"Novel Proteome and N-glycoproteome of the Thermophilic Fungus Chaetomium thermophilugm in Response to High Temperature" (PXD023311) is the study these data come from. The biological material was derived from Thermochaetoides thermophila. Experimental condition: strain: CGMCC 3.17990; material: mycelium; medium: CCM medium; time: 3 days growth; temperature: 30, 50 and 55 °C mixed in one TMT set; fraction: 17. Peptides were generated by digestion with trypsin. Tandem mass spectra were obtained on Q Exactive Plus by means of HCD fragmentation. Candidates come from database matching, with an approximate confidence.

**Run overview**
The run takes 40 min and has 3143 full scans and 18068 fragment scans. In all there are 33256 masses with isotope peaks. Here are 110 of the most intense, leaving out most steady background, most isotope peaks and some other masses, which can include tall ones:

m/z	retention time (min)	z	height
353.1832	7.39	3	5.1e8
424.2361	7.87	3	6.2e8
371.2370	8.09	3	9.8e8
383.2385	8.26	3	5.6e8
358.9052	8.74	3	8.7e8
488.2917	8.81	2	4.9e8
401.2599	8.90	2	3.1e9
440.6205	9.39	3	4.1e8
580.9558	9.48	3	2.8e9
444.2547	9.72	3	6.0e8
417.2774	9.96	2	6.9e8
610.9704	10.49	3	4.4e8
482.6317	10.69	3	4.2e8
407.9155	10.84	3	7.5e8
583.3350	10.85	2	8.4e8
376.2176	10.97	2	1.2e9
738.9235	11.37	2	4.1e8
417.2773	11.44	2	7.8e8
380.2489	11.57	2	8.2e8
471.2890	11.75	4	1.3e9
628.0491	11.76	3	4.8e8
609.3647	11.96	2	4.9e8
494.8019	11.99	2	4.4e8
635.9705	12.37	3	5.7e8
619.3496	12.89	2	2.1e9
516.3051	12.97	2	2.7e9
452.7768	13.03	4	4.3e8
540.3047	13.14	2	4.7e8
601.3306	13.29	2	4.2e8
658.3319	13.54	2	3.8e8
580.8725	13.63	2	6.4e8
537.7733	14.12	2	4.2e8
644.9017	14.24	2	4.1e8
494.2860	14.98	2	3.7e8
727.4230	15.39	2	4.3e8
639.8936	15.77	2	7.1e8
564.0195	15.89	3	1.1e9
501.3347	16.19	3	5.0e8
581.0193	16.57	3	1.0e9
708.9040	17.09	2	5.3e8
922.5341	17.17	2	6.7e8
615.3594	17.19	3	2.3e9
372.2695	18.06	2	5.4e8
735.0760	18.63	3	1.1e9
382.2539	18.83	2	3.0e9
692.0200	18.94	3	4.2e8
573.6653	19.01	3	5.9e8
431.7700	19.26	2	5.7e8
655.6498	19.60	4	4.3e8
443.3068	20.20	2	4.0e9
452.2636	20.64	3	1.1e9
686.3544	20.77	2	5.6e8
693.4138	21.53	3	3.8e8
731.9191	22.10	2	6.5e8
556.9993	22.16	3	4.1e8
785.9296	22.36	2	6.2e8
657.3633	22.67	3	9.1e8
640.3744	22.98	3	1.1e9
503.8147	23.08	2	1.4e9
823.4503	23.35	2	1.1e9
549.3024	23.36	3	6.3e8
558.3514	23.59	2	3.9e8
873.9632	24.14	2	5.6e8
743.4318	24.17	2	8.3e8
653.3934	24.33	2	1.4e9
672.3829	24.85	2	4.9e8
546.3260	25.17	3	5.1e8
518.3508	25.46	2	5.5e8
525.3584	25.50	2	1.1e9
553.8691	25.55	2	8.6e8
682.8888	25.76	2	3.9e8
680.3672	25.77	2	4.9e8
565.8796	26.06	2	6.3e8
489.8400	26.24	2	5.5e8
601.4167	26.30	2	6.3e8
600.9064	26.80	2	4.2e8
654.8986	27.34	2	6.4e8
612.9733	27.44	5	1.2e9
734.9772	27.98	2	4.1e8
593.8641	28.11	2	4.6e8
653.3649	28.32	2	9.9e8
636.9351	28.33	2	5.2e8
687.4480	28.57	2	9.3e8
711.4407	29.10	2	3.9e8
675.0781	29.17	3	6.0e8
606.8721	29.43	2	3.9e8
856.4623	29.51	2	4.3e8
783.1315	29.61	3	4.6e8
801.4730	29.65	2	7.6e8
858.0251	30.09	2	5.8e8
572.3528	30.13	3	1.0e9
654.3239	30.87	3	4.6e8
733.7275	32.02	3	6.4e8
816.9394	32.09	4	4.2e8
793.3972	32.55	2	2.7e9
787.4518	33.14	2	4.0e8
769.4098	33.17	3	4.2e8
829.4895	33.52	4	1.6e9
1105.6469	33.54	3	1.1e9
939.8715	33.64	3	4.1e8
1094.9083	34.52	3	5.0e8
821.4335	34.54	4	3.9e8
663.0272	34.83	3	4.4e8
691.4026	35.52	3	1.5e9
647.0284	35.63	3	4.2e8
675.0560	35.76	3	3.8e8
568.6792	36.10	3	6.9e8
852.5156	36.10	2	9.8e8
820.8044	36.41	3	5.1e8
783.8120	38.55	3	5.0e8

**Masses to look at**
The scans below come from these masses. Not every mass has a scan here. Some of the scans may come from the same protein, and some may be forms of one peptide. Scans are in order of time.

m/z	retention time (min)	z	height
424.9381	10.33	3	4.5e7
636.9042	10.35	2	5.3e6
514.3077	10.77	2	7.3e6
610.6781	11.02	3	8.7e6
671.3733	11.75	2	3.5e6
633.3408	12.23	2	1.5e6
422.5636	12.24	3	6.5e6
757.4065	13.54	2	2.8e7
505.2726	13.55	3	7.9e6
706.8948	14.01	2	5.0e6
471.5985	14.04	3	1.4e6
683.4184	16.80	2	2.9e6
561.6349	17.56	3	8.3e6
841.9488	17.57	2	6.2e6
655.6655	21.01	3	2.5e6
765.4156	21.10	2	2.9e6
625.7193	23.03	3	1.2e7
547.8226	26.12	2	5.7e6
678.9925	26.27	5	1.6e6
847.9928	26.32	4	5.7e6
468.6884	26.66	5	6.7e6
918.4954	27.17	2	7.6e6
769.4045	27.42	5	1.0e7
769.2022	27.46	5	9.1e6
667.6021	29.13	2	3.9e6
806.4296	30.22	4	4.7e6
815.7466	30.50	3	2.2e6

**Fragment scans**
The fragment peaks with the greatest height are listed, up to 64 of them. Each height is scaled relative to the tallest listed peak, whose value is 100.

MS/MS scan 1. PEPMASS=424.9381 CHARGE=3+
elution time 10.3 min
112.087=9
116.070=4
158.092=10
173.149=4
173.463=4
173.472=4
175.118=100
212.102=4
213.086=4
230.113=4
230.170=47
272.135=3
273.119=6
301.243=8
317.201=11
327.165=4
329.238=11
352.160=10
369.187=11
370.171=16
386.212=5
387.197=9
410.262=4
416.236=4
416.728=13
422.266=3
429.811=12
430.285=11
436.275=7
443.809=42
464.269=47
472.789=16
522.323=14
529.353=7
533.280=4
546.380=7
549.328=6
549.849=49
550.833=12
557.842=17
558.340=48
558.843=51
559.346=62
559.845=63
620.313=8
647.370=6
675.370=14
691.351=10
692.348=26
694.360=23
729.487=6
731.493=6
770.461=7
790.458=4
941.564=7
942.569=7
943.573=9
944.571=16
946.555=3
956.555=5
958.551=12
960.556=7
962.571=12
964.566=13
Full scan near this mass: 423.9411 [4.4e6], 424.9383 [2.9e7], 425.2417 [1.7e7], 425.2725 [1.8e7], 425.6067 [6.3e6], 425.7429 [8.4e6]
Fragment matches: 175.118 y1 +R | 387.197 y3 +PD | 422.266 y5²⁺ +VK[TMT6plex] | 944.571 y6 +T | 472.789 y6²⁺ | 329.238 b1 +[TMT6plex]-V | 430.285 b2 +T | 529.353 b3 +V | 443.809 b4²⁺ +K[TMT6plex] | 549.849 b6²⁺ +PD | 158.092 y1-NH3 | 272.135 y2-H2O | 273.119 y2-NH3 | 369.187 y3-H2O | 370.171 y3-NH3 | 301.243 a1 | 112.087 imm(R-NH3) | 230.170 tag ion
Proposed peptide: [TMT6plex]-VTVK[TMT6plex]PDR
Estimated confidence: 98%

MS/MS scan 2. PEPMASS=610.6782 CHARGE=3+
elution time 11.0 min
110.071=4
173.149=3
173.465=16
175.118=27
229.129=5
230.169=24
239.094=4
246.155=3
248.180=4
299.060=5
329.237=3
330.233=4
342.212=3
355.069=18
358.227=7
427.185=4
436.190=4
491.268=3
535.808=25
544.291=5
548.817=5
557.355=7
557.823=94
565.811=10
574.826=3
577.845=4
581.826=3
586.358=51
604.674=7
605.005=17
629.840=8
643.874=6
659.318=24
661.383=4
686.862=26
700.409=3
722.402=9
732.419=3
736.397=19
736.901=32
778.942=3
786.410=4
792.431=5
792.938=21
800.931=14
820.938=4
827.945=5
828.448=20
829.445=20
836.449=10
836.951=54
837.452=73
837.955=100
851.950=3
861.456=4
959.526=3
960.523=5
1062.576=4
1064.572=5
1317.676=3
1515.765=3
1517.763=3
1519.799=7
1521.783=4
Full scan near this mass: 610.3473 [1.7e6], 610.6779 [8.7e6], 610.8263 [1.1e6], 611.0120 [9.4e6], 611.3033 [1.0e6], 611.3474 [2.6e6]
Fragment matches: 175.118 y1 +R | 246.155 y2 +A | 700.409 y6 | 586.358 y8²⁺ +NK[TMT6plex] | 643.874 y9²⁺ +D | 736.901 y11²⁺ +GE | 358.227 b1 +[TMT6plex]-Q | 544.291 b3 +GE | 659.318 b4 +D | 565.811 b6²⁺ +NK[TMT6plex] | 629.840 b7²⁺ +Q | 686.862 b8²⁺ +N | 736.397 b9²⁺ +V | 792.938 b10²⁺ +L | 229.129 y2-NH3 | 342.212 y3-NH3 | 577.845 y8-NH3²⁺ | 330.233 a1 | 604.674 prec-H2O³⁺ | 605.005 prec-NH3³⁺ | 230.169 tag ion
Proposed peptide: [TMT6plex]-QGEDNK[TMT6plex]QNVLAR
Estimated confidence: 99%

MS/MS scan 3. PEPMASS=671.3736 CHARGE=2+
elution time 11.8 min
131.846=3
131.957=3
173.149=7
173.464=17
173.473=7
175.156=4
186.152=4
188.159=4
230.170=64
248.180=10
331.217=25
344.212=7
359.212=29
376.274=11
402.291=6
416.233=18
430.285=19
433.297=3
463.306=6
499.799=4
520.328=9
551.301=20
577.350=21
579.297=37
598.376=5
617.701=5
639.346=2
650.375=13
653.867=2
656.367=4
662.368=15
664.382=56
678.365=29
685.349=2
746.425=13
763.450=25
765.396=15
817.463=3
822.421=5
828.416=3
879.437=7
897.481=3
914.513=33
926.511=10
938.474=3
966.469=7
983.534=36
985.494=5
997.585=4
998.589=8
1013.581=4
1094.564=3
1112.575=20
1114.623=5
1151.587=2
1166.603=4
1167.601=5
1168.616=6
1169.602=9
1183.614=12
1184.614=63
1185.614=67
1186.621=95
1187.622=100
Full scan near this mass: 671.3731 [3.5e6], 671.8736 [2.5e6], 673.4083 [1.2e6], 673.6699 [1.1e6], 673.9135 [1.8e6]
Fragment matches: 376.274 y1 +K[TMT6plex] | 463.306 y2 +S | 520.328 y3 +G | 577.350 y4 +G | 664.382 y5 +S | 763.450 y6 +V | 926.511 y7 +Y | 983.534 y8 +G | 359.212 b1 +[TMT6plex]-E | 416.233 b2 +G | 579.297 b3 +Y | 678.365 b4 +V | 765.396 b5 +S | 822.421 b6 +G | 879.437 b7 +G | 966.469 b8 +S | 746.425 y6-NH3 | 331.217 a1 | 551.301 a3 | 938.474 a8 | 662.368 prec-H2O²⁺ | 230.170 tag ion
Proposed peptide: [TMT6plex]-EGYVSGGSK[TMT6plex]
Estimated confidence: 99%

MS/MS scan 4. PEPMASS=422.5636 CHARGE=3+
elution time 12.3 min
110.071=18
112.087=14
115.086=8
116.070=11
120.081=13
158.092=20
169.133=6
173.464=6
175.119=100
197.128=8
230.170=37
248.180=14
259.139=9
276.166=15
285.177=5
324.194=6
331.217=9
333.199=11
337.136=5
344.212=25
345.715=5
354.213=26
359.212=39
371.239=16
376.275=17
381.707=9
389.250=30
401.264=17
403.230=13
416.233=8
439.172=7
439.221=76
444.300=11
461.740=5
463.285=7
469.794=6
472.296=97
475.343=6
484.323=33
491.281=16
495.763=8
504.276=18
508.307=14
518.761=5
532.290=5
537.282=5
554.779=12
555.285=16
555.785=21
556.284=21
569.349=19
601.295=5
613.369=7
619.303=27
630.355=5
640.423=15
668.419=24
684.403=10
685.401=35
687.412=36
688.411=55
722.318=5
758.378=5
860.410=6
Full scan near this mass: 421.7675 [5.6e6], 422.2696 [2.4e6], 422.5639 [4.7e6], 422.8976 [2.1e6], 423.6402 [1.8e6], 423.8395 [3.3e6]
Fragment matches: 175.119 y1 +R | 276.166 y2 +T | 389.250 y3 +I | 504.276 y4 +D | 619.303 y5 +D | 461.740 y7²⁺ +FR | 344.212 b1 +[TMT6plex]-N | 491.281 b2 +F | 324.194 b3²⁺ +R | 381.707 b4²⁺ +D | 439.221 b5²⁺ +D | 495.763 b6²⁺ +I | 158.092 y1-NH3 | 259.139 y2-NH3 | 371.239 y3-H2O | 601.295 y5-H2O | 758.378 y6-NH3 | 630.355 b3-NH3 | 860.410 b5-NH3 | 537.282 b7-H2O²⁺ | 463.285 a2 | 112.087 imm(R-NH3) | 120.081 imm(F) | 230.170 tag ion
Proposed peptide: [TMT6plex]-NFRDDITR
Estimated confidence: 99%

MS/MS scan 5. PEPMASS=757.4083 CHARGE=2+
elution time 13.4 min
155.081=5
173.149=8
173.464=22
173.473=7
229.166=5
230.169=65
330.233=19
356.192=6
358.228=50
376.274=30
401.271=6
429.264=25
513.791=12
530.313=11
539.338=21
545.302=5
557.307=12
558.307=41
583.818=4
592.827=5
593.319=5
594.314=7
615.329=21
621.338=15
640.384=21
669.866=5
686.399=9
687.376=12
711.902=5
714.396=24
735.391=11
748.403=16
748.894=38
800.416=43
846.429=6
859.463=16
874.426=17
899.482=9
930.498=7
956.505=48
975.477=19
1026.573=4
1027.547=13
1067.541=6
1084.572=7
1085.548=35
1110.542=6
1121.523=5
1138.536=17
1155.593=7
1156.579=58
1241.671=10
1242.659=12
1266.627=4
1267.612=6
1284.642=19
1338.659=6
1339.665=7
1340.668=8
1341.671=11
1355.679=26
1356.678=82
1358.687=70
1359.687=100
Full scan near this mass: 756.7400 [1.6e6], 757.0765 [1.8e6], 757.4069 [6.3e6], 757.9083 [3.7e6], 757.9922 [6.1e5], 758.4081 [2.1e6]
Fragment matches: 376.274 y1 +K[TMT6plex] | 539.338 y2 +Y | 640.384 y3 +T | 800.416 y4 +C[Carbamidomethyl] | 899.482 y5 +V | 956.505 y6 +G | 1085.548 y7 +E | 1156.579 y8 +A | 358.228 b1 +[TMT6plex]-Q | 429.264 b2 +A | 558.307 b3 +E | 615.329 b4 +G | 714.396 b5 +V | 874.426 b6 +C[Carbamidomethyl] | 975.477 b7 +T | 1138.536 b8 +Y | 1067.541 y7-H2O | 330.233 a1 | 401.271 a2 | 530.313 a3 | 686.399 a5 | 846.429 a6 | 1110.542 a8 | 748.403 prec-H2O²⁺ | 748.894 prec-NH3²⁺ | 230.169 tag ion
Proposed peptide: [TMT6plex]-QAEGVC[Carbamidomethyl]TYK[TMT6plex]
Estimated confidence: 99%
Apparently also in the isolation window: [TMT6plex]-RAEPTLESAGPATAAATAPTR, charge 3, m/z 756.74; its peaks: 545.302 y5 | 687.376 y7 | 859.463 y9 | 930.498 y10 | 1026.573 b7 | 1027.547 y11 | 1084.572 y12 | 1241.671 b10

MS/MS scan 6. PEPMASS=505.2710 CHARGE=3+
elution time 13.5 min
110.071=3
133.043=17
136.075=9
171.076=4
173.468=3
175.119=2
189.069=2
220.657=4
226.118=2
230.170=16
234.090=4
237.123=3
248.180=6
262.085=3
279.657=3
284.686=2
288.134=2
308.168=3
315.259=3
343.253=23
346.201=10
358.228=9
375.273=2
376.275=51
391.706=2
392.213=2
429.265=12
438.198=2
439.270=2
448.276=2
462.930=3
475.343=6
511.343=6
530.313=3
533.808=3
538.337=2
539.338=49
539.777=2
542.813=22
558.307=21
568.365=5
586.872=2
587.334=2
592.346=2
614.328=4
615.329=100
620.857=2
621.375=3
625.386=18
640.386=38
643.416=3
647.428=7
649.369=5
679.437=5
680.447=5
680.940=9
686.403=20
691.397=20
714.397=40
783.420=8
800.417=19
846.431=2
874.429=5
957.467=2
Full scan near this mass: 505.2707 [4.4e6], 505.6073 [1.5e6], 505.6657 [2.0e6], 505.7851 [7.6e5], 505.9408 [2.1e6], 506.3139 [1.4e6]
The same neutral mass as scan 5, at another charge and at about the same time. The peaks in common include scan 5's b3, b4, b5, b6, y1, y2, y3 and y4.
Fragment matches: 376.275 y1 +K[TMT6plex] | 539.338 y2 +Y | 640.386 y3 +T | 800.417 y4 +C[Carbamidomethyl] | 358.228 b1 +[TMT6plex]-Q | 429.265 b2 +A | 558.307 b3 +E | 615.329 b4 +G | 714.397 b5 +V | 874.429 b6 +C[Carbamidomethyl] | 391.706 y4-H2O²⁺ | 957.467 b7-H2O | 530.313 a3 | 587.334 a4 | 686.403 a5 | 846.431 a6 | 234.090 internal C[Carbamidomethyl]T-CO | 262.085 internal C[Carbamidomethyl]T | 133.043 imm(C(cam)) | 136.075 imm(Y) | 230.170 tag ion
Proposed peptide: [TMT6plex]-QAEGVC[Carbamidomethyl]TYK[TMT6plex]
Estimated confidence: 99%

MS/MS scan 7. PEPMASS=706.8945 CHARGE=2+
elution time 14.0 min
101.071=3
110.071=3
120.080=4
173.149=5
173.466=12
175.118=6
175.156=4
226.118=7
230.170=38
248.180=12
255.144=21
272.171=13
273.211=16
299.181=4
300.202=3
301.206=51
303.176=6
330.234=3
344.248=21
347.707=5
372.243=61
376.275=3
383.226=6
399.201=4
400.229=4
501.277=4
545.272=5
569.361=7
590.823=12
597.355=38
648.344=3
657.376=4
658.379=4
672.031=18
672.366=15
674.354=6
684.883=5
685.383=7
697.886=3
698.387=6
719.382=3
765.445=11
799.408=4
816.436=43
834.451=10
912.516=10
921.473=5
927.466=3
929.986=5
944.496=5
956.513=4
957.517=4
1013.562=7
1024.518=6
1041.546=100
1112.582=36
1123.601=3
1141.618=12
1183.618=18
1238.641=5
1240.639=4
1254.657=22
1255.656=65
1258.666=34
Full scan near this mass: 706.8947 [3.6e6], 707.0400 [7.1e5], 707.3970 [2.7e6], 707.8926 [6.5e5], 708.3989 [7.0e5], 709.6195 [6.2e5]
Fragment matches: 175.118 y1 +R | 272.171 y2 +P | 400.229 y3 +Q | 501.277 y4 +T | 648.344 y5 +F | 719.382 y6 +A | 816.436 y7 +P | 944.496 y8 +Q | 1041.546 y9 +P | 1112.582 y10 +A | 301.206 b1 +[TMT6plex]-A | 372.243 b2 +A | 597.355 b4 +PQ | 765.445 b6 +PA | 912.516 b7 +F | 1013.562 b8 +T | 1141.618 b9 +Q | 255.144 y2-NH3 | 799.408 y7-NH3 | 927.466 y8-NH3 | 1024.518 y9-NH3 | 1123.601 b9-H2O | 273.211 a1 | 344.248 a2 | 569.361 a4 | 697.886 prec-H2O²⁺ | 698.387 prec-NH3²⁺ | 226.118 internal PQ | 545.272 internal PAFTQ | 101.071 imm(Q) | 120.080 imm(F) | 230.170 tag ion
Proposed peptide: [TMT6plex]-AAPQPAFTQPR
Estimated confidence: 99%

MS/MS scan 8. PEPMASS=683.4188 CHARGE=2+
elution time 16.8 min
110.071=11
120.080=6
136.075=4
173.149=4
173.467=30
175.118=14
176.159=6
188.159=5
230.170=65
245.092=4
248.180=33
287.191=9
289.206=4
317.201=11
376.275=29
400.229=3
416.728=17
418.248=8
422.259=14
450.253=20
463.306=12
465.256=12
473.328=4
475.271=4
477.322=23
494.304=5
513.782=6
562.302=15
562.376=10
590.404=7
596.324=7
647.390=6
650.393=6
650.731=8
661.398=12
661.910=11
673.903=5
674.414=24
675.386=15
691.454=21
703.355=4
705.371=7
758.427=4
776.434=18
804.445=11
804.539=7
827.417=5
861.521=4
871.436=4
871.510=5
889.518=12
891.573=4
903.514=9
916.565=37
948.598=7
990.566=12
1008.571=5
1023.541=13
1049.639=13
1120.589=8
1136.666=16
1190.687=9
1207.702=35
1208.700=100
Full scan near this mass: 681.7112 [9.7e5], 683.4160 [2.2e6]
Fragment matches: 376.275 y1 +K[TMT6plex] | 463.306 y2 +S | 562.376 y3 +V | 916.565 y6 +PRT | 287.191 b1 +[TMT6plex]-G | 450.253 b2 +Y | 804.445 b5 +PRT | 903.514 b6 +V | 990.566 b7 +S | 422.259 a2 | 674.414 prec-H2O²⁺ | 136.075 imm(Y) | 230.170 tag ion
Proposed peptide: [TMT6plex]-GYPRTVSK[TMT6plex]
Estimated confidence: 90%

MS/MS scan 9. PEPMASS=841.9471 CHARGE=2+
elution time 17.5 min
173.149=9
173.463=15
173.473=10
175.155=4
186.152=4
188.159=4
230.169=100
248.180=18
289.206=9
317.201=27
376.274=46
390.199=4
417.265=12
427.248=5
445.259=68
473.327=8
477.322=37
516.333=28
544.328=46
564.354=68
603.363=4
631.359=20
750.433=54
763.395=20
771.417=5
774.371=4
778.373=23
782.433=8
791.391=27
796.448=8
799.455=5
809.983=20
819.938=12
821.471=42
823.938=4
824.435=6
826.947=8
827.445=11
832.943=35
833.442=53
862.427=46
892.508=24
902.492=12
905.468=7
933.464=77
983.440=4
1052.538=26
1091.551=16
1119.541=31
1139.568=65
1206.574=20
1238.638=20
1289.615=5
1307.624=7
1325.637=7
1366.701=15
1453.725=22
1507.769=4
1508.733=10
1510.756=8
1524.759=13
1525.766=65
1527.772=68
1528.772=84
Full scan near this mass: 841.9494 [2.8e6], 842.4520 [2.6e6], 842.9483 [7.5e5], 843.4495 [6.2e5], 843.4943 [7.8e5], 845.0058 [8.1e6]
Fragment matches: 376.274 y1 +K[TMT6plex] | 477.322 y2 +T | 564.354 y3 +S | 750.433 y4 +W | 821.471 y5 +A | 892.508 y6 +A | 1052.538 y7 +C[Carbamidomethyl] | 1139.568 y8 +S | 1238.638 y9 +V | 1366.701 y10 +Q | 317.201 b1 +[TMT6plex]-S | 445.259 b2 +Q | 544.328 b3 +V | 631.359 b4 +S | 791.391 b5 +C[Carbamidomethyl] | 862.427 b6 +A | 933.464 b7 +A | 1119.541 b8 +W | 1206.574 b9 +S | 1307.624 b10 +T | 427.248 b2-H2O | 774.371 b5-NH3 | 1289.615 b10-H2O | 289.206 a1 | 417.265 a2 | 516.333 a3 | 603.363 a4 | 763.395 a5 | 905.468 a7 | 1091.551 a8 | 832.943 prec-H2O²⁺ | 833.442 prec-NH3²⁺ | 230.169 tag ion
Proposed peptide: [TMT6plex]-SQVSC[Carbamidomethyl]AAWSTK[TMT6plex]
Estimated confidence: 99%

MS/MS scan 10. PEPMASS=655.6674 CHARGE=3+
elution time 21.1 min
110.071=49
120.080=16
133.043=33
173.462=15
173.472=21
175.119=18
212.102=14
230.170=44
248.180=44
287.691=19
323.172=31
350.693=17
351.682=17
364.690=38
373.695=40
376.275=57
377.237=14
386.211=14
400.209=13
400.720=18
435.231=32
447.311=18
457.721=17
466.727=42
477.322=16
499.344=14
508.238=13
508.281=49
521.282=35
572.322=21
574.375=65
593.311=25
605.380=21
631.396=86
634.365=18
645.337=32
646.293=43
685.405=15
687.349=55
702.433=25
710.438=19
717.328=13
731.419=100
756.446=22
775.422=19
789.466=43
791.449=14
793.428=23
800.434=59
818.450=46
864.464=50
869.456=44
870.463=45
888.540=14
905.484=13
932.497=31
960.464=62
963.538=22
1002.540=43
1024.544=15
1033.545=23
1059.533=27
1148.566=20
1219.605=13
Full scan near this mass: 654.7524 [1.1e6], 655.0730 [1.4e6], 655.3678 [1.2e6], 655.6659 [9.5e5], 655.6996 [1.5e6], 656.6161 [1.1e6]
Fragment matches: 175.119 y1 +R | 521.282 y4 +FQA | 634.365 y5 +I | 731.419 y6 +P | 818.450 y7 +S | 932.497 y8 +N | 1033.545 y9 +T | 1148.566 y10 +D | 1219.605 y11 +A | 377.237 b1 +[TMT6plex]-F | 508.281 b2 +M | 645.337 b3 +H | 323.172 b3²⁺ | 373.695 b4²⁺ +T | 466.727 b6²⁺ +AD | 800.434 y7-H2O | 400.720 y7-H2O²⁺ | 364.690 b4-H2O²⁺ | 400.209 b5-H2O²⁺ | 457.721 b6-H2O²⁺ | 110.071 imm(H) | 120.080 imm(F) | 230.170 tag ion
Proposed peptide: [TMT6plex]-FMHTADTNSPIFQAR
Estimated confidence: 99%

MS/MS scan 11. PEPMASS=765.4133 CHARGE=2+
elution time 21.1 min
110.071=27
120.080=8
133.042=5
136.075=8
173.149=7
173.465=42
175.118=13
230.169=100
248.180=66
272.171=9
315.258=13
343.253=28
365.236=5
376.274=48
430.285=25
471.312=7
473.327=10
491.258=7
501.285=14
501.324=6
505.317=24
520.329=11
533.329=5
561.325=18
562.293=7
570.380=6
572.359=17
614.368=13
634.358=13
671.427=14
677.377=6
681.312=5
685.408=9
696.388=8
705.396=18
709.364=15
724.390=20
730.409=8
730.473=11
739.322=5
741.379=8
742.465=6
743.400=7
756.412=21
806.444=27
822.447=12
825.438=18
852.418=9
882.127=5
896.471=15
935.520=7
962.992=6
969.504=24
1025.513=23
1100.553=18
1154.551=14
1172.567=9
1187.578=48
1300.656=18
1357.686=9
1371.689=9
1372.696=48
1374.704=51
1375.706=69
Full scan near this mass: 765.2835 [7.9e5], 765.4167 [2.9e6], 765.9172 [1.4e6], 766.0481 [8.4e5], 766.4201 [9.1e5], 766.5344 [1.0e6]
Fragment matches: 376.274 y1 +K[TMT6plex] | 505.317 y2 +E | 634.358 y3 +E | 705.396 y4 +A | 806.444 y5 +T | 969.504 y6 +Y | 1100.553 y7 +M | 1187.578 y8 +S | 343.253 b1 +[TMT6plex]-L | 430.285 b2 +S | 561.325 b3 +M | 724.390 b4 +Y | 825.438 b5 +T | 896.471 b6 +A | 1025.513 b7 +E | 1154.551 b8 +E | 315.258 a1 | 533.329 a3 | 696.388 a4 | 756.412 prec-H2O²⁺ | 136.075 imm(Y) | 230.169 tag ion
Proposed peptide: [TMT6plex]-LSMYTAEEK[TMT6plex]
Estimated confidence: 99%

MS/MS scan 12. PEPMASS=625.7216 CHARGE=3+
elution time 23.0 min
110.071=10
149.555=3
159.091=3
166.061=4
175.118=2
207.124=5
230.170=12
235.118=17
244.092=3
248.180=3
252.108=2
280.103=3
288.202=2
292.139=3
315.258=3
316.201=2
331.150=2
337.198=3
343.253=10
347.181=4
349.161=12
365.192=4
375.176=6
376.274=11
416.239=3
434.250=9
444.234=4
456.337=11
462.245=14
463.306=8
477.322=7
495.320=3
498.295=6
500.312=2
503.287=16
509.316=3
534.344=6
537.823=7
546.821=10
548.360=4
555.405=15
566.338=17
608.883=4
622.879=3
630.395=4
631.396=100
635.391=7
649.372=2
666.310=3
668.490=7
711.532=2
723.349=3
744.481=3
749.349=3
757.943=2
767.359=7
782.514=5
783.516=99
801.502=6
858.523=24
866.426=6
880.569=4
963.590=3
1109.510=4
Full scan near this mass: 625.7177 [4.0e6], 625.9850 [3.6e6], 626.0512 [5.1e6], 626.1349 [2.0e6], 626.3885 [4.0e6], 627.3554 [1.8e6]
Fragment matches: 376.274 y1 +K[TMT6plex] | 463.306 y2 +S | 534.344 y3 +A | 631.396 y4 +P | 316.201 y4²⁺ | 744.481 y5 +I | 801.502 y6 +G | 858.523 y7 +G | 498.295 y8²⁺ +H | 546.821 y9²⁺ +P | 343.253 b1 +[TMT6plex]-I | 456.337 b2 +I | 555.405 b3 +V | 668.490 b4 +I | 783.516 b5 +D | 880.569 b6 +P | 509.316 b7²⁺ +H | 537.823 b8²⁺ +G | 566.338 b9²⁺ +G | 622.879 b10²⁺ +I | 757.943 y13-H2O²⁺ | 500.312 b7-H2O²⁺ | 315.258 a1 | 207.124 internal PH-CO | 235.118 internal PH | 252.108 internal HGG | 292.139 internal PHG | 349.161 internal PHGG | 365.192 internal HGGI | 462.245 internal PHGGI | 110.071 imm(H) | 230.170 tag ion
Proposed peptide: [TMT6plex]-IIVIDPHGGIPASK[TMT6plex]
Estimated confidence: 99%

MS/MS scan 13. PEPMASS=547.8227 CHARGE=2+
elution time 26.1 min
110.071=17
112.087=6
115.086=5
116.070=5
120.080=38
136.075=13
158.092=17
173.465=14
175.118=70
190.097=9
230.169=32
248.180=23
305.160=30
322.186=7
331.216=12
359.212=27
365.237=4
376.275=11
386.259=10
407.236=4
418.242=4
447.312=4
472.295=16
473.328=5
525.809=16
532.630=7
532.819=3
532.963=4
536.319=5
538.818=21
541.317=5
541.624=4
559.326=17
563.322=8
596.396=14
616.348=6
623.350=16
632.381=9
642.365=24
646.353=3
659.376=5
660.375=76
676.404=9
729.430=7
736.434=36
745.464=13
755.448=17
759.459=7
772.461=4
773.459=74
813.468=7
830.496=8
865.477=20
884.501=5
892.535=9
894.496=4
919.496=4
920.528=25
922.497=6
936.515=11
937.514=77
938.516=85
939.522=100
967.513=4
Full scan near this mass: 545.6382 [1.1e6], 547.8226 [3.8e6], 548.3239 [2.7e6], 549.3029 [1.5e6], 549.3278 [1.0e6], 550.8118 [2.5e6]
Fragment matches: 175.118 y1 +R | 322.186 y2 +F | 536.319 y4 +TL | 623.350 y5 +S | 736.434 y6 +L | 359.212 b1 +[TMT6plex]-E | 472.295 b2 +L | 559.326 b3 +S | 660.375 b4 +T | 773.459 b5 +L | 920.528 b6 +F | 158.092 y1-NH3 | 305.160 y2-NH3 | 418.242 y3-NH3 | 541.317 b3-H2O | 642.365 b4-H2O | 755.448 b5-H2O | 331.216 a1 | 632.381 a4 | 745.464 a5 | 892.535 a6 | 538.818 prec-H2O²⁺ | 112.087 imm(R-NH3) | 120.080 imm(F) | 230.169 tag ion
Proposed peptide: [TMT6plex]-ELSTLFR
Estimated confidence: 99%

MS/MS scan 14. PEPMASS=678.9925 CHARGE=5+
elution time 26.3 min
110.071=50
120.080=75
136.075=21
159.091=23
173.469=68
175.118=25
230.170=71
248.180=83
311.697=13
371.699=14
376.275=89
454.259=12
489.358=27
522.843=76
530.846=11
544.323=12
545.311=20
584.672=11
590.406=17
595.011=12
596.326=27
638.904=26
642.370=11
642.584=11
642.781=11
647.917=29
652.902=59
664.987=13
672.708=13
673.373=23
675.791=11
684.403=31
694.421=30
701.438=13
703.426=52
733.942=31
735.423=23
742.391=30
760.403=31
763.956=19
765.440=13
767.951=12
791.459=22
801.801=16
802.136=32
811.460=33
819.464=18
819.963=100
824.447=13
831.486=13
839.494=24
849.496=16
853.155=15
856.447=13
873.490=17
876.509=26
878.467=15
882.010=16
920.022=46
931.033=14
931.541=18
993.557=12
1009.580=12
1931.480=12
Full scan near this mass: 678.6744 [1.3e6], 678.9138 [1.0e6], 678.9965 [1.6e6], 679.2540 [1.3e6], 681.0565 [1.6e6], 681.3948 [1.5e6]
Fragment matches: 175.118 y1 +R | 642.370 y5 | 647.917 y9²⁺ | 931.033 y15²⁺ | 802.136 y18³⁺ +GEK[TMT6plex] | 545.311 b3 +[TMT6plex]-SEV | 673.373 b4 +Q | 760.403 b5 +S | 873.490 b6 +I | 765.440 b10²⁺ | 742.391 b5-H2O | 856.447 b6-NH3 | 882.010 b13-H2O²⁺ | 159.091 imm(W) | 230.170 tag ion | 931.541 y15²⁺ M+1
Proposed peptide: [TMT6plex]-SEVQSILGEK[TMT6plex]PPGEGQ[Deamidated]PVVK[TMT6plex]PWLAR via the M+1 peak
Estimated confidence: 50%
Could also be: [TMT6plex]-SEVQSILGEK[TMT6plex]PPGEGQPVVK[TMT6plex]PWLAR via the M+2 peak - 35%

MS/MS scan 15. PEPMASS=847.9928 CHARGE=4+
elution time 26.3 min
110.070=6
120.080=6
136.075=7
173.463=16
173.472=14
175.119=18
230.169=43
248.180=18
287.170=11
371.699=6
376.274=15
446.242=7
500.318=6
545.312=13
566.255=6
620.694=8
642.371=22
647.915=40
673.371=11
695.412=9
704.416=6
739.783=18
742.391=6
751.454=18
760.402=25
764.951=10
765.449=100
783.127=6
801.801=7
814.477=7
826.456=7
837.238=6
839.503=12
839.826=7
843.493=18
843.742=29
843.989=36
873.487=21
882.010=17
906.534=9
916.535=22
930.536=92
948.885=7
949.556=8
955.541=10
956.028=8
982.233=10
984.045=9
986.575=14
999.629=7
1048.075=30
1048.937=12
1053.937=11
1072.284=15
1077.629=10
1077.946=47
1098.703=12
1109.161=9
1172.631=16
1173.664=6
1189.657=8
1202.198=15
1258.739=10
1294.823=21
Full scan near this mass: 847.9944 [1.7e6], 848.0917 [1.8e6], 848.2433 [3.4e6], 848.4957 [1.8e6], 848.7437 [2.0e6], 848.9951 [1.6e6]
Fragment matches: 175.119 y1 +R | 642.371 y5 | 999.629 y6 +K[TMT6plex] | 500.318 y6²⁺ | 1098.703 y7 +V | 1294.823 y9 +PV | 647.915 y9²⁺ | 882.010 y14²⁺ | 930.536 y15²⁺ +P | 620.694 y15³⁺ | 1109.161 y16²⁺ +K[TMT6plex] | 739.783 y16³⁺ | 1202.198 y18²⁺ +GE | 801.801 y18³⁺ | 1258.739 y19²⁺ +L | 839.503 y19³⁺ | 446.242 b2 +[TMT6plex]-SE | 545.312 b3 +V | 673.371 b4 +Q | 760.402 b5 +S | 873.487 b6 +I | 986.575 b7 +L | 1172.631 b9 +GE | 765.449 b10²⁺ +K[TMT6plex] | 955.541 b14²⁺ | 984.045 b15²⁺ +G | 1048.075 b16²⁺ +Q | 916.535 b20³⁺ | 948.885 b21³⁺ +P | 1072.284 b24³⁺ +WLA | 742.391 b5-H2O | 843.493 prec-H2O⁴⁺ | 843.742 prec-NH3⁴⁺ | 566.255 internal PPGEGQ | 230.169 tag ion | 843.989 prec-NH3⁴⁺ M+1
Proposed peptide: [TMT6plex]-SEVQSILGEK[TMT6plex]PPGEGQPVVK[TMT6plex]PWLAR
Estimated confidence: 99%

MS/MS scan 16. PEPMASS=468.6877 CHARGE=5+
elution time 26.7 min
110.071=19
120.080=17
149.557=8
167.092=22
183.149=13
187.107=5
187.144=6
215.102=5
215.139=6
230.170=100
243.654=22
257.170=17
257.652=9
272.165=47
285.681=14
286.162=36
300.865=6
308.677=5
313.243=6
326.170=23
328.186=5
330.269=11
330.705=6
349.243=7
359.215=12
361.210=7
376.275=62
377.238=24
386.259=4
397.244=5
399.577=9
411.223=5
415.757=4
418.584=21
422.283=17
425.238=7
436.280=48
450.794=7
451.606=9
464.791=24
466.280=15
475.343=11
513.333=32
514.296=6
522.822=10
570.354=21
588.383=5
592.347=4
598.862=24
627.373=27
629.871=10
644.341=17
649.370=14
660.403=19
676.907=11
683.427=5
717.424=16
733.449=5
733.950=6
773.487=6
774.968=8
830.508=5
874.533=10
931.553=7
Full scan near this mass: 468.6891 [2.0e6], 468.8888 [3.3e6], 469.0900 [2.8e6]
Fragment matches: 376.275 y1 +K[TMT6plex] | 570.354 y2 +H[Carbamidomethyl] | 285.681 y2²⁺ | 717.424 y3 +F | 359.215 y3²⁺ | 830.508 y4 +L | 415.757 y4²⁺ | 931.553 y5 +T | 466.280 y5²⁺ | 522.822 y6²⁺ +I | 629.871 y8²⁺ +DV | 377.238 b1 +[TMT6plex]-F | 514.296 b2 +H | 257.652 b2²⁺ | 436.280 b3²⁺ +K[TMT6plex] | 598.862 b6²⁺ +PLD | 399.577 b6³⁺ | 349.243 a1 | 326.170 internal PLD | 328.186 internal LDV | 425.238 internal PLDV | 683.427 internal K[TMT6plex]PLD | 110.071 imm(H) | 120.080 imm(F) | 230.170 tag ion
Proposed peptide: [TMT6plex]-FHK[TMT6plex]PLDVITLFH[Carbamidomethyl]K[TMT6plex]
Estimated confidence: 70%
Could also be: [TMT6plex]-FHK[TMT6plex]PLD[Carbamidomethyl]VITLFHK[TMT6plex] - 5%

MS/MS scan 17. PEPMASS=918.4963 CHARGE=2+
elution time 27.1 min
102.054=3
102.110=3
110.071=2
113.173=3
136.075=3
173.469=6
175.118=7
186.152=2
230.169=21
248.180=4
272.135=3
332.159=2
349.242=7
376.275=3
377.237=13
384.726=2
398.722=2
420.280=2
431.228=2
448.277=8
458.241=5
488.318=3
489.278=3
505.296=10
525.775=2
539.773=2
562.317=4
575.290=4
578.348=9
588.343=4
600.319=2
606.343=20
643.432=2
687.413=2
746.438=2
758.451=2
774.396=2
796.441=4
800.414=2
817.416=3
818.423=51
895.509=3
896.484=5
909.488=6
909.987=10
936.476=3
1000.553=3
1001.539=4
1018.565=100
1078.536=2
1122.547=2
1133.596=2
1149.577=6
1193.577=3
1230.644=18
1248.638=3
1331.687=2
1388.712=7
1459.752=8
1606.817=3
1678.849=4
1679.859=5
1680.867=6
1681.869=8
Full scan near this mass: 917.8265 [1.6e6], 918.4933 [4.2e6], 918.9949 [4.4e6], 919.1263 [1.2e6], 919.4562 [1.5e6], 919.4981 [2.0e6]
Fragment matches: 175.118 y1 +R | 489.278 y4 +SLN | 588.343 y5 +V | 687.413 y6 +V | 758.451 y7 +A | 1018.565 y9 +PY | 1133.596 y10 +D | 1230.644 y11 +P | 1331.687 y12 +T | 1388.712 y13 +G | 1459.752 y14 +A | 377.237 b1 +[TMT6plex]-F | 448.277 b2 +A | 505.296 b3 +G | 606.343 b4 +T | 818.423 b6 +PD | 1078.536 b8 +PY | 1149.577 b9 +A | 1248.638 b10 +V | 272.135 y2-NH3 | 1000.553 y9-H2O | 1001.539 y9-NH3 | 800.414 b6-H2O | 349.242 a1 | 420.280 a2 | 578.348 a4 | 909.488 prec-H2O²⁺ | 909.987 prec-NH3²⁺ | 332.159 internal PYA | 431.228 internal PYAV | 136.075 imm(Y) | 230.169 tag ion
Proposed peptide: [TMT6plex]-FAGTPDPYAVVSLNR
Estimated confidence: 99%

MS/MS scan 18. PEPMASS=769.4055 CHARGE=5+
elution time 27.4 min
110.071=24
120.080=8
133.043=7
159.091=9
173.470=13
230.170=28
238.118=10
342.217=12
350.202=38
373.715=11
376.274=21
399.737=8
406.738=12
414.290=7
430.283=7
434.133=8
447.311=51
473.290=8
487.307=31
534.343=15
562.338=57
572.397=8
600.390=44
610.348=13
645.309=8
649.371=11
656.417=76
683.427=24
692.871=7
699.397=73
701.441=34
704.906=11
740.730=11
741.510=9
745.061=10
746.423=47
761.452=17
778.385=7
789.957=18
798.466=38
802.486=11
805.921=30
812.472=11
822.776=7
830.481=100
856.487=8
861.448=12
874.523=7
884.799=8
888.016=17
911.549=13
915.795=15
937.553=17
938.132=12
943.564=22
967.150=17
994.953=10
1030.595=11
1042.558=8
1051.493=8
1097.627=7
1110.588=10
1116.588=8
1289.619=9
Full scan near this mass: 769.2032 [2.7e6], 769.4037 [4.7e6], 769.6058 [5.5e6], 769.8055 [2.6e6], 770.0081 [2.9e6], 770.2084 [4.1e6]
Fragment matches: 376.274 y1 +K[TMT6plex] | 447.311 y2 +A | 562.338 y3 +D | 699.397 y4 +H | 350.202 y4²⁺ | 798.466 y5 +V | 399.737 y5²⁺ | 911.549 y6 +L | 1097.627 y7 +W | 692.871 y10²⁺ +TGE | 805.921 y12²⁺ +PE | 1110.588 y15²⁺ +HK[TMT6plex]D | 740.730 y15³⁺ | 822.776 y17³⁺ +FV | 884.799 y19³⁺ +AD | 938.132 y20³⁺ +C[Carbamidomethyl] | 967.150 y21³⁺ +S | 430.283 b2 +[TMT6plex]-SL | 487.307 b3 +G | 600.390 b4 +L | 701.441 b5 +T | 830.481 b6 +E | 943.564 b7 +I | 1030.595 b8 +S | 1116.588 b16²⁺ | 915.795 b21³⁺ | 683.427 b5-H2O | 812.472 b6-H2O | 572.397 a4 | 802.486 a6 | 434.133 internal SC[Carbamidomethyl]AD | 473.290 internal K[TMT6plex]D | 610.348 internal HK[TMT6plex]D | 110.071 imm(H) | 120.080 imm(F) | 133.043 imm(C(cam)) | 159.091 imm(W) | 230.170 tag ion
Proposed peptide: [TMT6plex]-SLGLTEISC[Carbamidomethyl]ADFVHK[TMT6plex]DPETGEWLVHDAK[TMT6plex] via the M+1 peak
Estimated confidence: 99%

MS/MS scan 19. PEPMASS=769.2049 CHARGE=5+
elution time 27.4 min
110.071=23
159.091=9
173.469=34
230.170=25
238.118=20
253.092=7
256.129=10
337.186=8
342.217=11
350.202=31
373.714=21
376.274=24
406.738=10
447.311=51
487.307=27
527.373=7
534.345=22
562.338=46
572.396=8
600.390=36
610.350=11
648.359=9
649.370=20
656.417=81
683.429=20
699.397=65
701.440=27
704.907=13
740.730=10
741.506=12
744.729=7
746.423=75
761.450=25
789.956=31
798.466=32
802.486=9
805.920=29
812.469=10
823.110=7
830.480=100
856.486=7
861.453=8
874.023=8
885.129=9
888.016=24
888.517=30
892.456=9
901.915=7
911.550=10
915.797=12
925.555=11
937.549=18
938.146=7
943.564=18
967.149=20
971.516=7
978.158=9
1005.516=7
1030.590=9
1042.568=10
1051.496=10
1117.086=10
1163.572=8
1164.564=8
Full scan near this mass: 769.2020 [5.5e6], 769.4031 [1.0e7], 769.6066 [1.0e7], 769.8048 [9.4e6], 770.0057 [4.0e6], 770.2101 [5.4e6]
Fragment matches: 376.274 y1 +K[TMT6plex] | 447.311 y2 +A | 562.338 y3 +D | 699.397 y4 +H | 350.202 y4²⁺ | 798.466 y5 +V | 911.550 y6 +L | 805.920 y12²⁺ | 740.730 y15³⁺ +HK[TMT6plex]D | 938.146 y20³⁺ | 967.149 y21³⁺ +S | 487.307 b3 +[TMT6plex]-SLG | 600.390 b4 +L | 701.440 b5 +T | 830.480 b6 +E | 943.564 b7 +I | 1030.590 b8 +S | 744.729 b16³⁺ | 915.797 b21³⁺ | 683.429 b5-H2O | 812.469 b6-H2O | 925.555 b7-H2O | 572.396 a4 | 802.486 a6 | 253.092 internal HD | 610.350 internal HK[TMT6plex]D | 110.071 imm(H) | 159.091 imm(W) | 230.170 tag ion
Proposed peptide: [TMT6plex]-SLGLTEISC[Carbamidomethyl]ADFVHK[TMT6plex]DPETGEWLVHDAK[TMT6plex]
Estimated confidence: 99%

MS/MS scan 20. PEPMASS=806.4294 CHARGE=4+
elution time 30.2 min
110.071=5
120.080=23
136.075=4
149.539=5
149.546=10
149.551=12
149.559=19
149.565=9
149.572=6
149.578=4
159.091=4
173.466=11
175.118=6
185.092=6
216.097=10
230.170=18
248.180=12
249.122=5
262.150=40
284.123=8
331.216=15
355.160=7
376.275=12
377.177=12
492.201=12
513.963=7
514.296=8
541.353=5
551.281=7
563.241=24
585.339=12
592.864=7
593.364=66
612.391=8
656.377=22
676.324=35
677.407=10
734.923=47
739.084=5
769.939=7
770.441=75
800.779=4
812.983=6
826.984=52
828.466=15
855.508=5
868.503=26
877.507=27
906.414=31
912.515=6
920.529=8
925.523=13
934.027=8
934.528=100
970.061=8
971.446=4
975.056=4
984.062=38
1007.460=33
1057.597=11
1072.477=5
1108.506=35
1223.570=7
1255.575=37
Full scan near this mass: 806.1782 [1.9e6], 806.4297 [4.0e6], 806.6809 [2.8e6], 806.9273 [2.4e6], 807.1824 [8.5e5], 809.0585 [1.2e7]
Fragment matches: 175.118 y1 +R | 262.150 y2 +S | 377.177 y3 +D | 492.201 y4 +D | 563.241 y5 +A | 676.324 y6 +L | 906.414 y8 +TE | 1007.460 y9 +T | 1108.506 y10 +T | 1255.575 y11 +F | 331.216 b1 +[TMT6plex]-T | 541.353 b3 +PL | 612.391 b4 +A | 828.466 b6 +TD | 593.364 b7²⁺ +K[TMT6plex] | 677.407 b9²⁺ +PA | 734.923 b10²⁺ +D | 770.441 b11²⁺ +A | 826.984 b12²⁺ +I | 877.507 b13²⁺ +T | 934.528 b14²⁺ +N | 984.062 b15²⁺ +V | 1057.597 b16²⁺ +F | 868.503 b13-H2O²⁺ | 925.523 b14-H2O²⁺ | 975.056 b15-H2O²⁺ | 216.097 internal TN | 249.122 internal FT | 284.123 internal PAD | 355.160 internal PADA | 855.508 internal PLATDK[TMT6plex] | 120.080 imm(F) | 230.170 tag ion
Proposed peptide: [TMT6plex]-TPLATDK[TMT6plex]PADAITNVFTTTELADDSR via the M+1 peak
Estimated confidence: 99%

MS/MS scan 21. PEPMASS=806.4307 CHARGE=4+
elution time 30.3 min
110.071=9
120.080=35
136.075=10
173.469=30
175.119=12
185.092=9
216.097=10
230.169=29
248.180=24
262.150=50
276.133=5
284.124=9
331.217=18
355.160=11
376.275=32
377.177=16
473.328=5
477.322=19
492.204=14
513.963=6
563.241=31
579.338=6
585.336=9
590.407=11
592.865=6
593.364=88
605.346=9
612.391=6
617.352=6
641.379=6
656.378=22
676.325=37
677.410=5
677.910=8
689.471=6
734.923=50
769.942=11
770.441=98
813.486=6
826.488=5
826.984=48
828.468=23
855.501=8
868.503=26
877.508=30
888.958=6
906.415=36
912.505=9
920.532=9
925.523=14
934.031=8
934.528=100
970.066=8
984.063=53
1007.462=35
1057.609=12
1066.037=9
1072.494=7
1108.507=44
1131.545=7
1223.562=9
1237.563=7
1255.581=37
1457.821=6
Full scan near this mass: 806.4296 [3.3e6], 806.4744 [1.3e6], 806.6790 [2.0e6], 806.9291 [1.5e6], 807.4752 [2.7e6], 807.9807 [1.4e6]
Fragment matches: 175.119 y1 +R | 262.150 y2 +S | 377.177 y3 +D | 492.204 y4 +D | 563.241 y5 +A | 676.325 y6 +L | 906.415 y8 +TE | 1007.462 y9 +T | 1108.507 y10 +T | 1255.581 y11 +F | 331.217 b1 +[TMT6plex]-T | 612.391 b4 +PLA | 828.468 b6 +TD | 593.364 b7²⁺ +K[TMT6plex] | 677.410 b9²⁺ +PA | 734.923 b10²⁺ +D | 770.441 b11²⁺ +A | 826.984 b12²⁺ +I | 877.508 b13²⁺ +T | 934.528 b14²⁺ +N | 984.063 b15²⁺ +V | 1237.563 y11-H2O | 868.503 b13-H2O²⁺ | 925.523 b14-H2O²⁺ | 216.097 internal TN | 284.124 internal PAD | 355.160 internal PADA | 641.379 internal DK[TMT6plex]PA | 120.080 imm(F) | 230.169 tag ion | 677.910 b9²⁺ M+1
Proposed peptide: [TMT6plex]-TPLATDK[TMT6plex]PADAITNVFTTTELADDSR via the M+1 peak
Estimated confidence: 99%

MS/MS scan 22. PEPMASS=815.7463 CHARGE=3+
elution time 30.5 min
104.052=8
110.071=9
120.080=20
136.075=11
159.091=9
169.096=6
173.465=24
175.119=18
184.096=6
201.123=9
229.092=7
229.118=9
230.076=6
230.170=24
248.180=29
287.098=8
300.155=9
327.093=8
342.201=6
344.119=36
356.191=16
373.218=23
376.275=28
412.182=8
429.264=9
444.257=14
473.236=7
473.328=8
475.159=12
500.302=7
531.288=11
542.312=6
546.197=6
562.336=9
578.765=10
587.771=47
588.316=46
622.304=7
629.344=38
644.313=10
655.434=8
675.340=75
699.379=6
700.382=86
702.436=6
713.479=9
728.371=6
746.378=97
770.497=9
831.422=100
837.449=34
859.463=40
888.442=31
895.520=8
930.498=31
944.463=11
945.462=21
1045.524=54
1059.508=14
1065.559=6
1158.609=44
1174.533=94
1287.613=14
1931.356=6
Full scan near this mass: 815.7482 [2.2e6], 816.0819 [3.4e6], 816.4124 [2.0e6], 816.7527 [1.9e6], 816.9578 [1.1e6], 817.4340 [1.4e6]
Fragment matches: 175.119 y1 +R | 373.218 y3 +PT | 444.257 y4 +A | 531.288 y5 +S | 675.340 y7 +SG | 746.378 y8 +A | 859.463 y9 +L | 930.498 y10 +A | 1045.524 y11 +D | 1158.609 y12 +L | 429.264 b2 +[TMT6plex]-AQ | 500.302 b3 +A | 629.344 b4 +E | 700.382 b5 +A | 831.422 b6 +M | 888.442 b7 +G | 945.462 b8 +G | 1059.508 b9 +N | 1174.533 b10 +D | 1287.613 b11 +I | 356.191 y3-NH3 | 728.371 y8-H2O | 169.096 internal AP | 201.123 internal DI-CO | 229.092 internal GGN | 229.118 internal DI | 230.076 internal ND | 287.098 internal GND | 300.155 internal LDA | 342.201 internal DIL | 344.119 internal GGND | 104.052 imm(M) | 230.170 tag ion
Proposed peptide: [TMT6plex]-AQAEAMGGNDILDALASGSAPTR
Estimated confidence: 99%

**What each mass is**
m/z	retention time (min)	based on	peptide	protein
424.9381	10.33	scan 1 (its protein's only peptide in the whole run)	[TMT6plex]-VTVK[TMT6plex]PDR	Large ribosomal subunit protein uL11m (G0S4L3) (rests on one peptide)
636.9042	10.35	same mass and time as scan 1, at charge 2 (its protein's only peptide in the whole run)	[TMT6plex]-VTVK[TMT6plex]PDR	Large ribosomal subunit protein uL11m (G0S4L3) (rests on one peptide)
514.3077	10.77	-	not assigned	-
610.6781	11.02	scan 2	[TMT6plex]-QGEDNK[TMT6plex]QNVLAR	Putative lipid-binding protein (G0SC68)
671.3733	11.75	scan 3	[TMT6plex]-EGYVSGGSK[TMT6plex]	Putative lipid-binding protein (G0SC68)
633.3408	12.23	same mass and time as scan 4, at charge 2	[TMT6plex]-NFRDDITR	Putative lipid-binding protein (G0SC68)
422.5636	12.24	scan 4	[TMT6plex]-NFRDDITR	Putative lipid-binding protein (G0SC68)
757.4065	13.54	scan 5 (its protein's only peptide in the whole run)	[TMT6plex]-QAEGVC[Carbamidomethyl]TYK[TMT6plex]	type I protein arginine methyltransferase (G0SDS0) (rests on one peptide)
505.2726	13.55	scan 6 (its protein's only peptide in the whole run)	[TMT6plex]-QAEGVC[Carbamidomethyl]TYK[TMT6plex]	type I protein arginine methyltransferase (G0SDS0) (rests on one peptide)
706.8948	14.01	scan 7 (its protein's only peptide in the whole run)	[TMT6plex]-AAPQPAFTQPR	Uncharacterized protein (G0SGB2) (rests on one peptide)
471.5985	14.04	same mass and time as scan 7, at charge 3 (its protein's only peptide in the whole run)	[TMT6plex]-AAPQPAFTQPR	Uncharacterized protein (G0SGB2) (rests on one peptide)
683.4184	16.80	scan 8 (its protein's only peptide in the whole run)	[TMT6plex]-GYPRTVSK[TMT6plex]	non-specific serine/threonine protein kinase (G0S169) (rests on one peptide)
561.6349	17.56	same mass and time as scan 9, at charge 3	[TMT6plex]-SQVSC[Carbamidomethyl]AAWSTK[TMT6plex]	NUP159
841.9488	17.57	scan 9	[TMT6plex]-SQVSC[Carbamidomethyl]AAWSTK[TMT6plex]	NUP159
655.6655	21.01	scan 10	[TMT6plex]-FMHTADTNSPIFQAR	ubiquitinyl hydrolase 1 (G0S2B2)
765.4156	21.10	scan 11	[TMT6plex]-LSMYTAEEK[TMT6plex]	NUP159
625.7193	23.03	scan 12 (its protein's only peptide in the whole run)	[TMT6plex]-IIVIDPHGGIPASK[TMT6plex]	Amino-acid acetyltransferase, mitochondrial (G0S5H4) (rests on one peptide)
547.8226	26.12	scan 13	[TMT6plex]-ELSTLFR	ubiquitinyl hydrolase 1 (G0S2B2)
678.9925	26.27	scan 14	[TMT6plex]-SEVQSILGEK[TMT6plex]PPGEGQ[Deamidated]PVVK[TMT6plex]PWLAR via the M+1 peak (uncertain)	ubiquitinyl hydrolase 1 (G0S2B2)
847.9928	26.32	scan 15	[TMT6plex]-SEVQSILGEK[TMT6plex]PPGEGQPVVK[TMT6plex]PWLAR	ubiquitinyl hydrolase 1 (G0S2B2)
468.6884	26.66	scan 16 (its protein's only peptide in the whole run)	[TMT6plex]-FHK[TMT6plex]PLDVITLFH[Carbamidomethyl]K[TMT6plex] (uncertain)	Thioredoxin-like protein (G0S1Q4), if the peptide is right (rests on one peptide)
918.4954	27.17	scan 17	[TMT6plex]-FAGTPDPYAVVSLNR	Putative lipid-binding protein (G0SC68)
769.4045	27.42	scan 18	[TMT6plex]-SLGLTEISC[Carbamidomethyl]ADFVHK[TMT6plex]DPETGEWLVHDAK[TMT6plex] via the M+1 peak	Putative lipid-binding protein (G0SC68)
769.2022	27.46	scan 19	[TMT6plex]-SLGLTEISC[Carbamidomethyl]ADFVHK[TMT6plex]DPETGEWLVHDAK[TMT6plex]	Putative lipid-binding protein (G0SC68)
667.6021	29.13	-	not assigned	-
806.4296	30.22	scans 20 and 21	[TMT6plex]-TPLATDK[TMT6plex]PADAITNVFTTTELADDSR via the M+1 peak	NUP159
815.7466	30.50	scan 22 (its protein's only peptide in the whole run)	[TMT6plex]-AQAEAMGGNDILDALASGSAPTR	GPN-loop GTPase 2 (G0S6D8) (rests on one peptide)

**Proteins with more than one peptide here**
- Scans 2, 3, 4, 17, 18 and 19: 5 peptides of Putative lipid-binding protein (CTHT_0056130, G0SC68, Chaetomium thermophilum). These scans cover residues 205-212, 458-472, 800-827, 1030-1041 and 1441-1449 of its 1993 residues.
- Scans 9, 11, 20 and 21: 3 peptides of Nucleoporin NUP159 (NUP159, G0SBS8, Chaetomium thermophilum). These scans cover residues 204-214, 349-374 and 1438-1446 of its 1481 residues.
- Scans 10, 13, 14 and 15: 3 peptides of ubiquitinyl hydrolase 1 (CTHT_0016620, G0S2B2, Chaetomium thermophilum). These scans cover residues 316-340, 683-689 and 977-991 of its 1291 residues.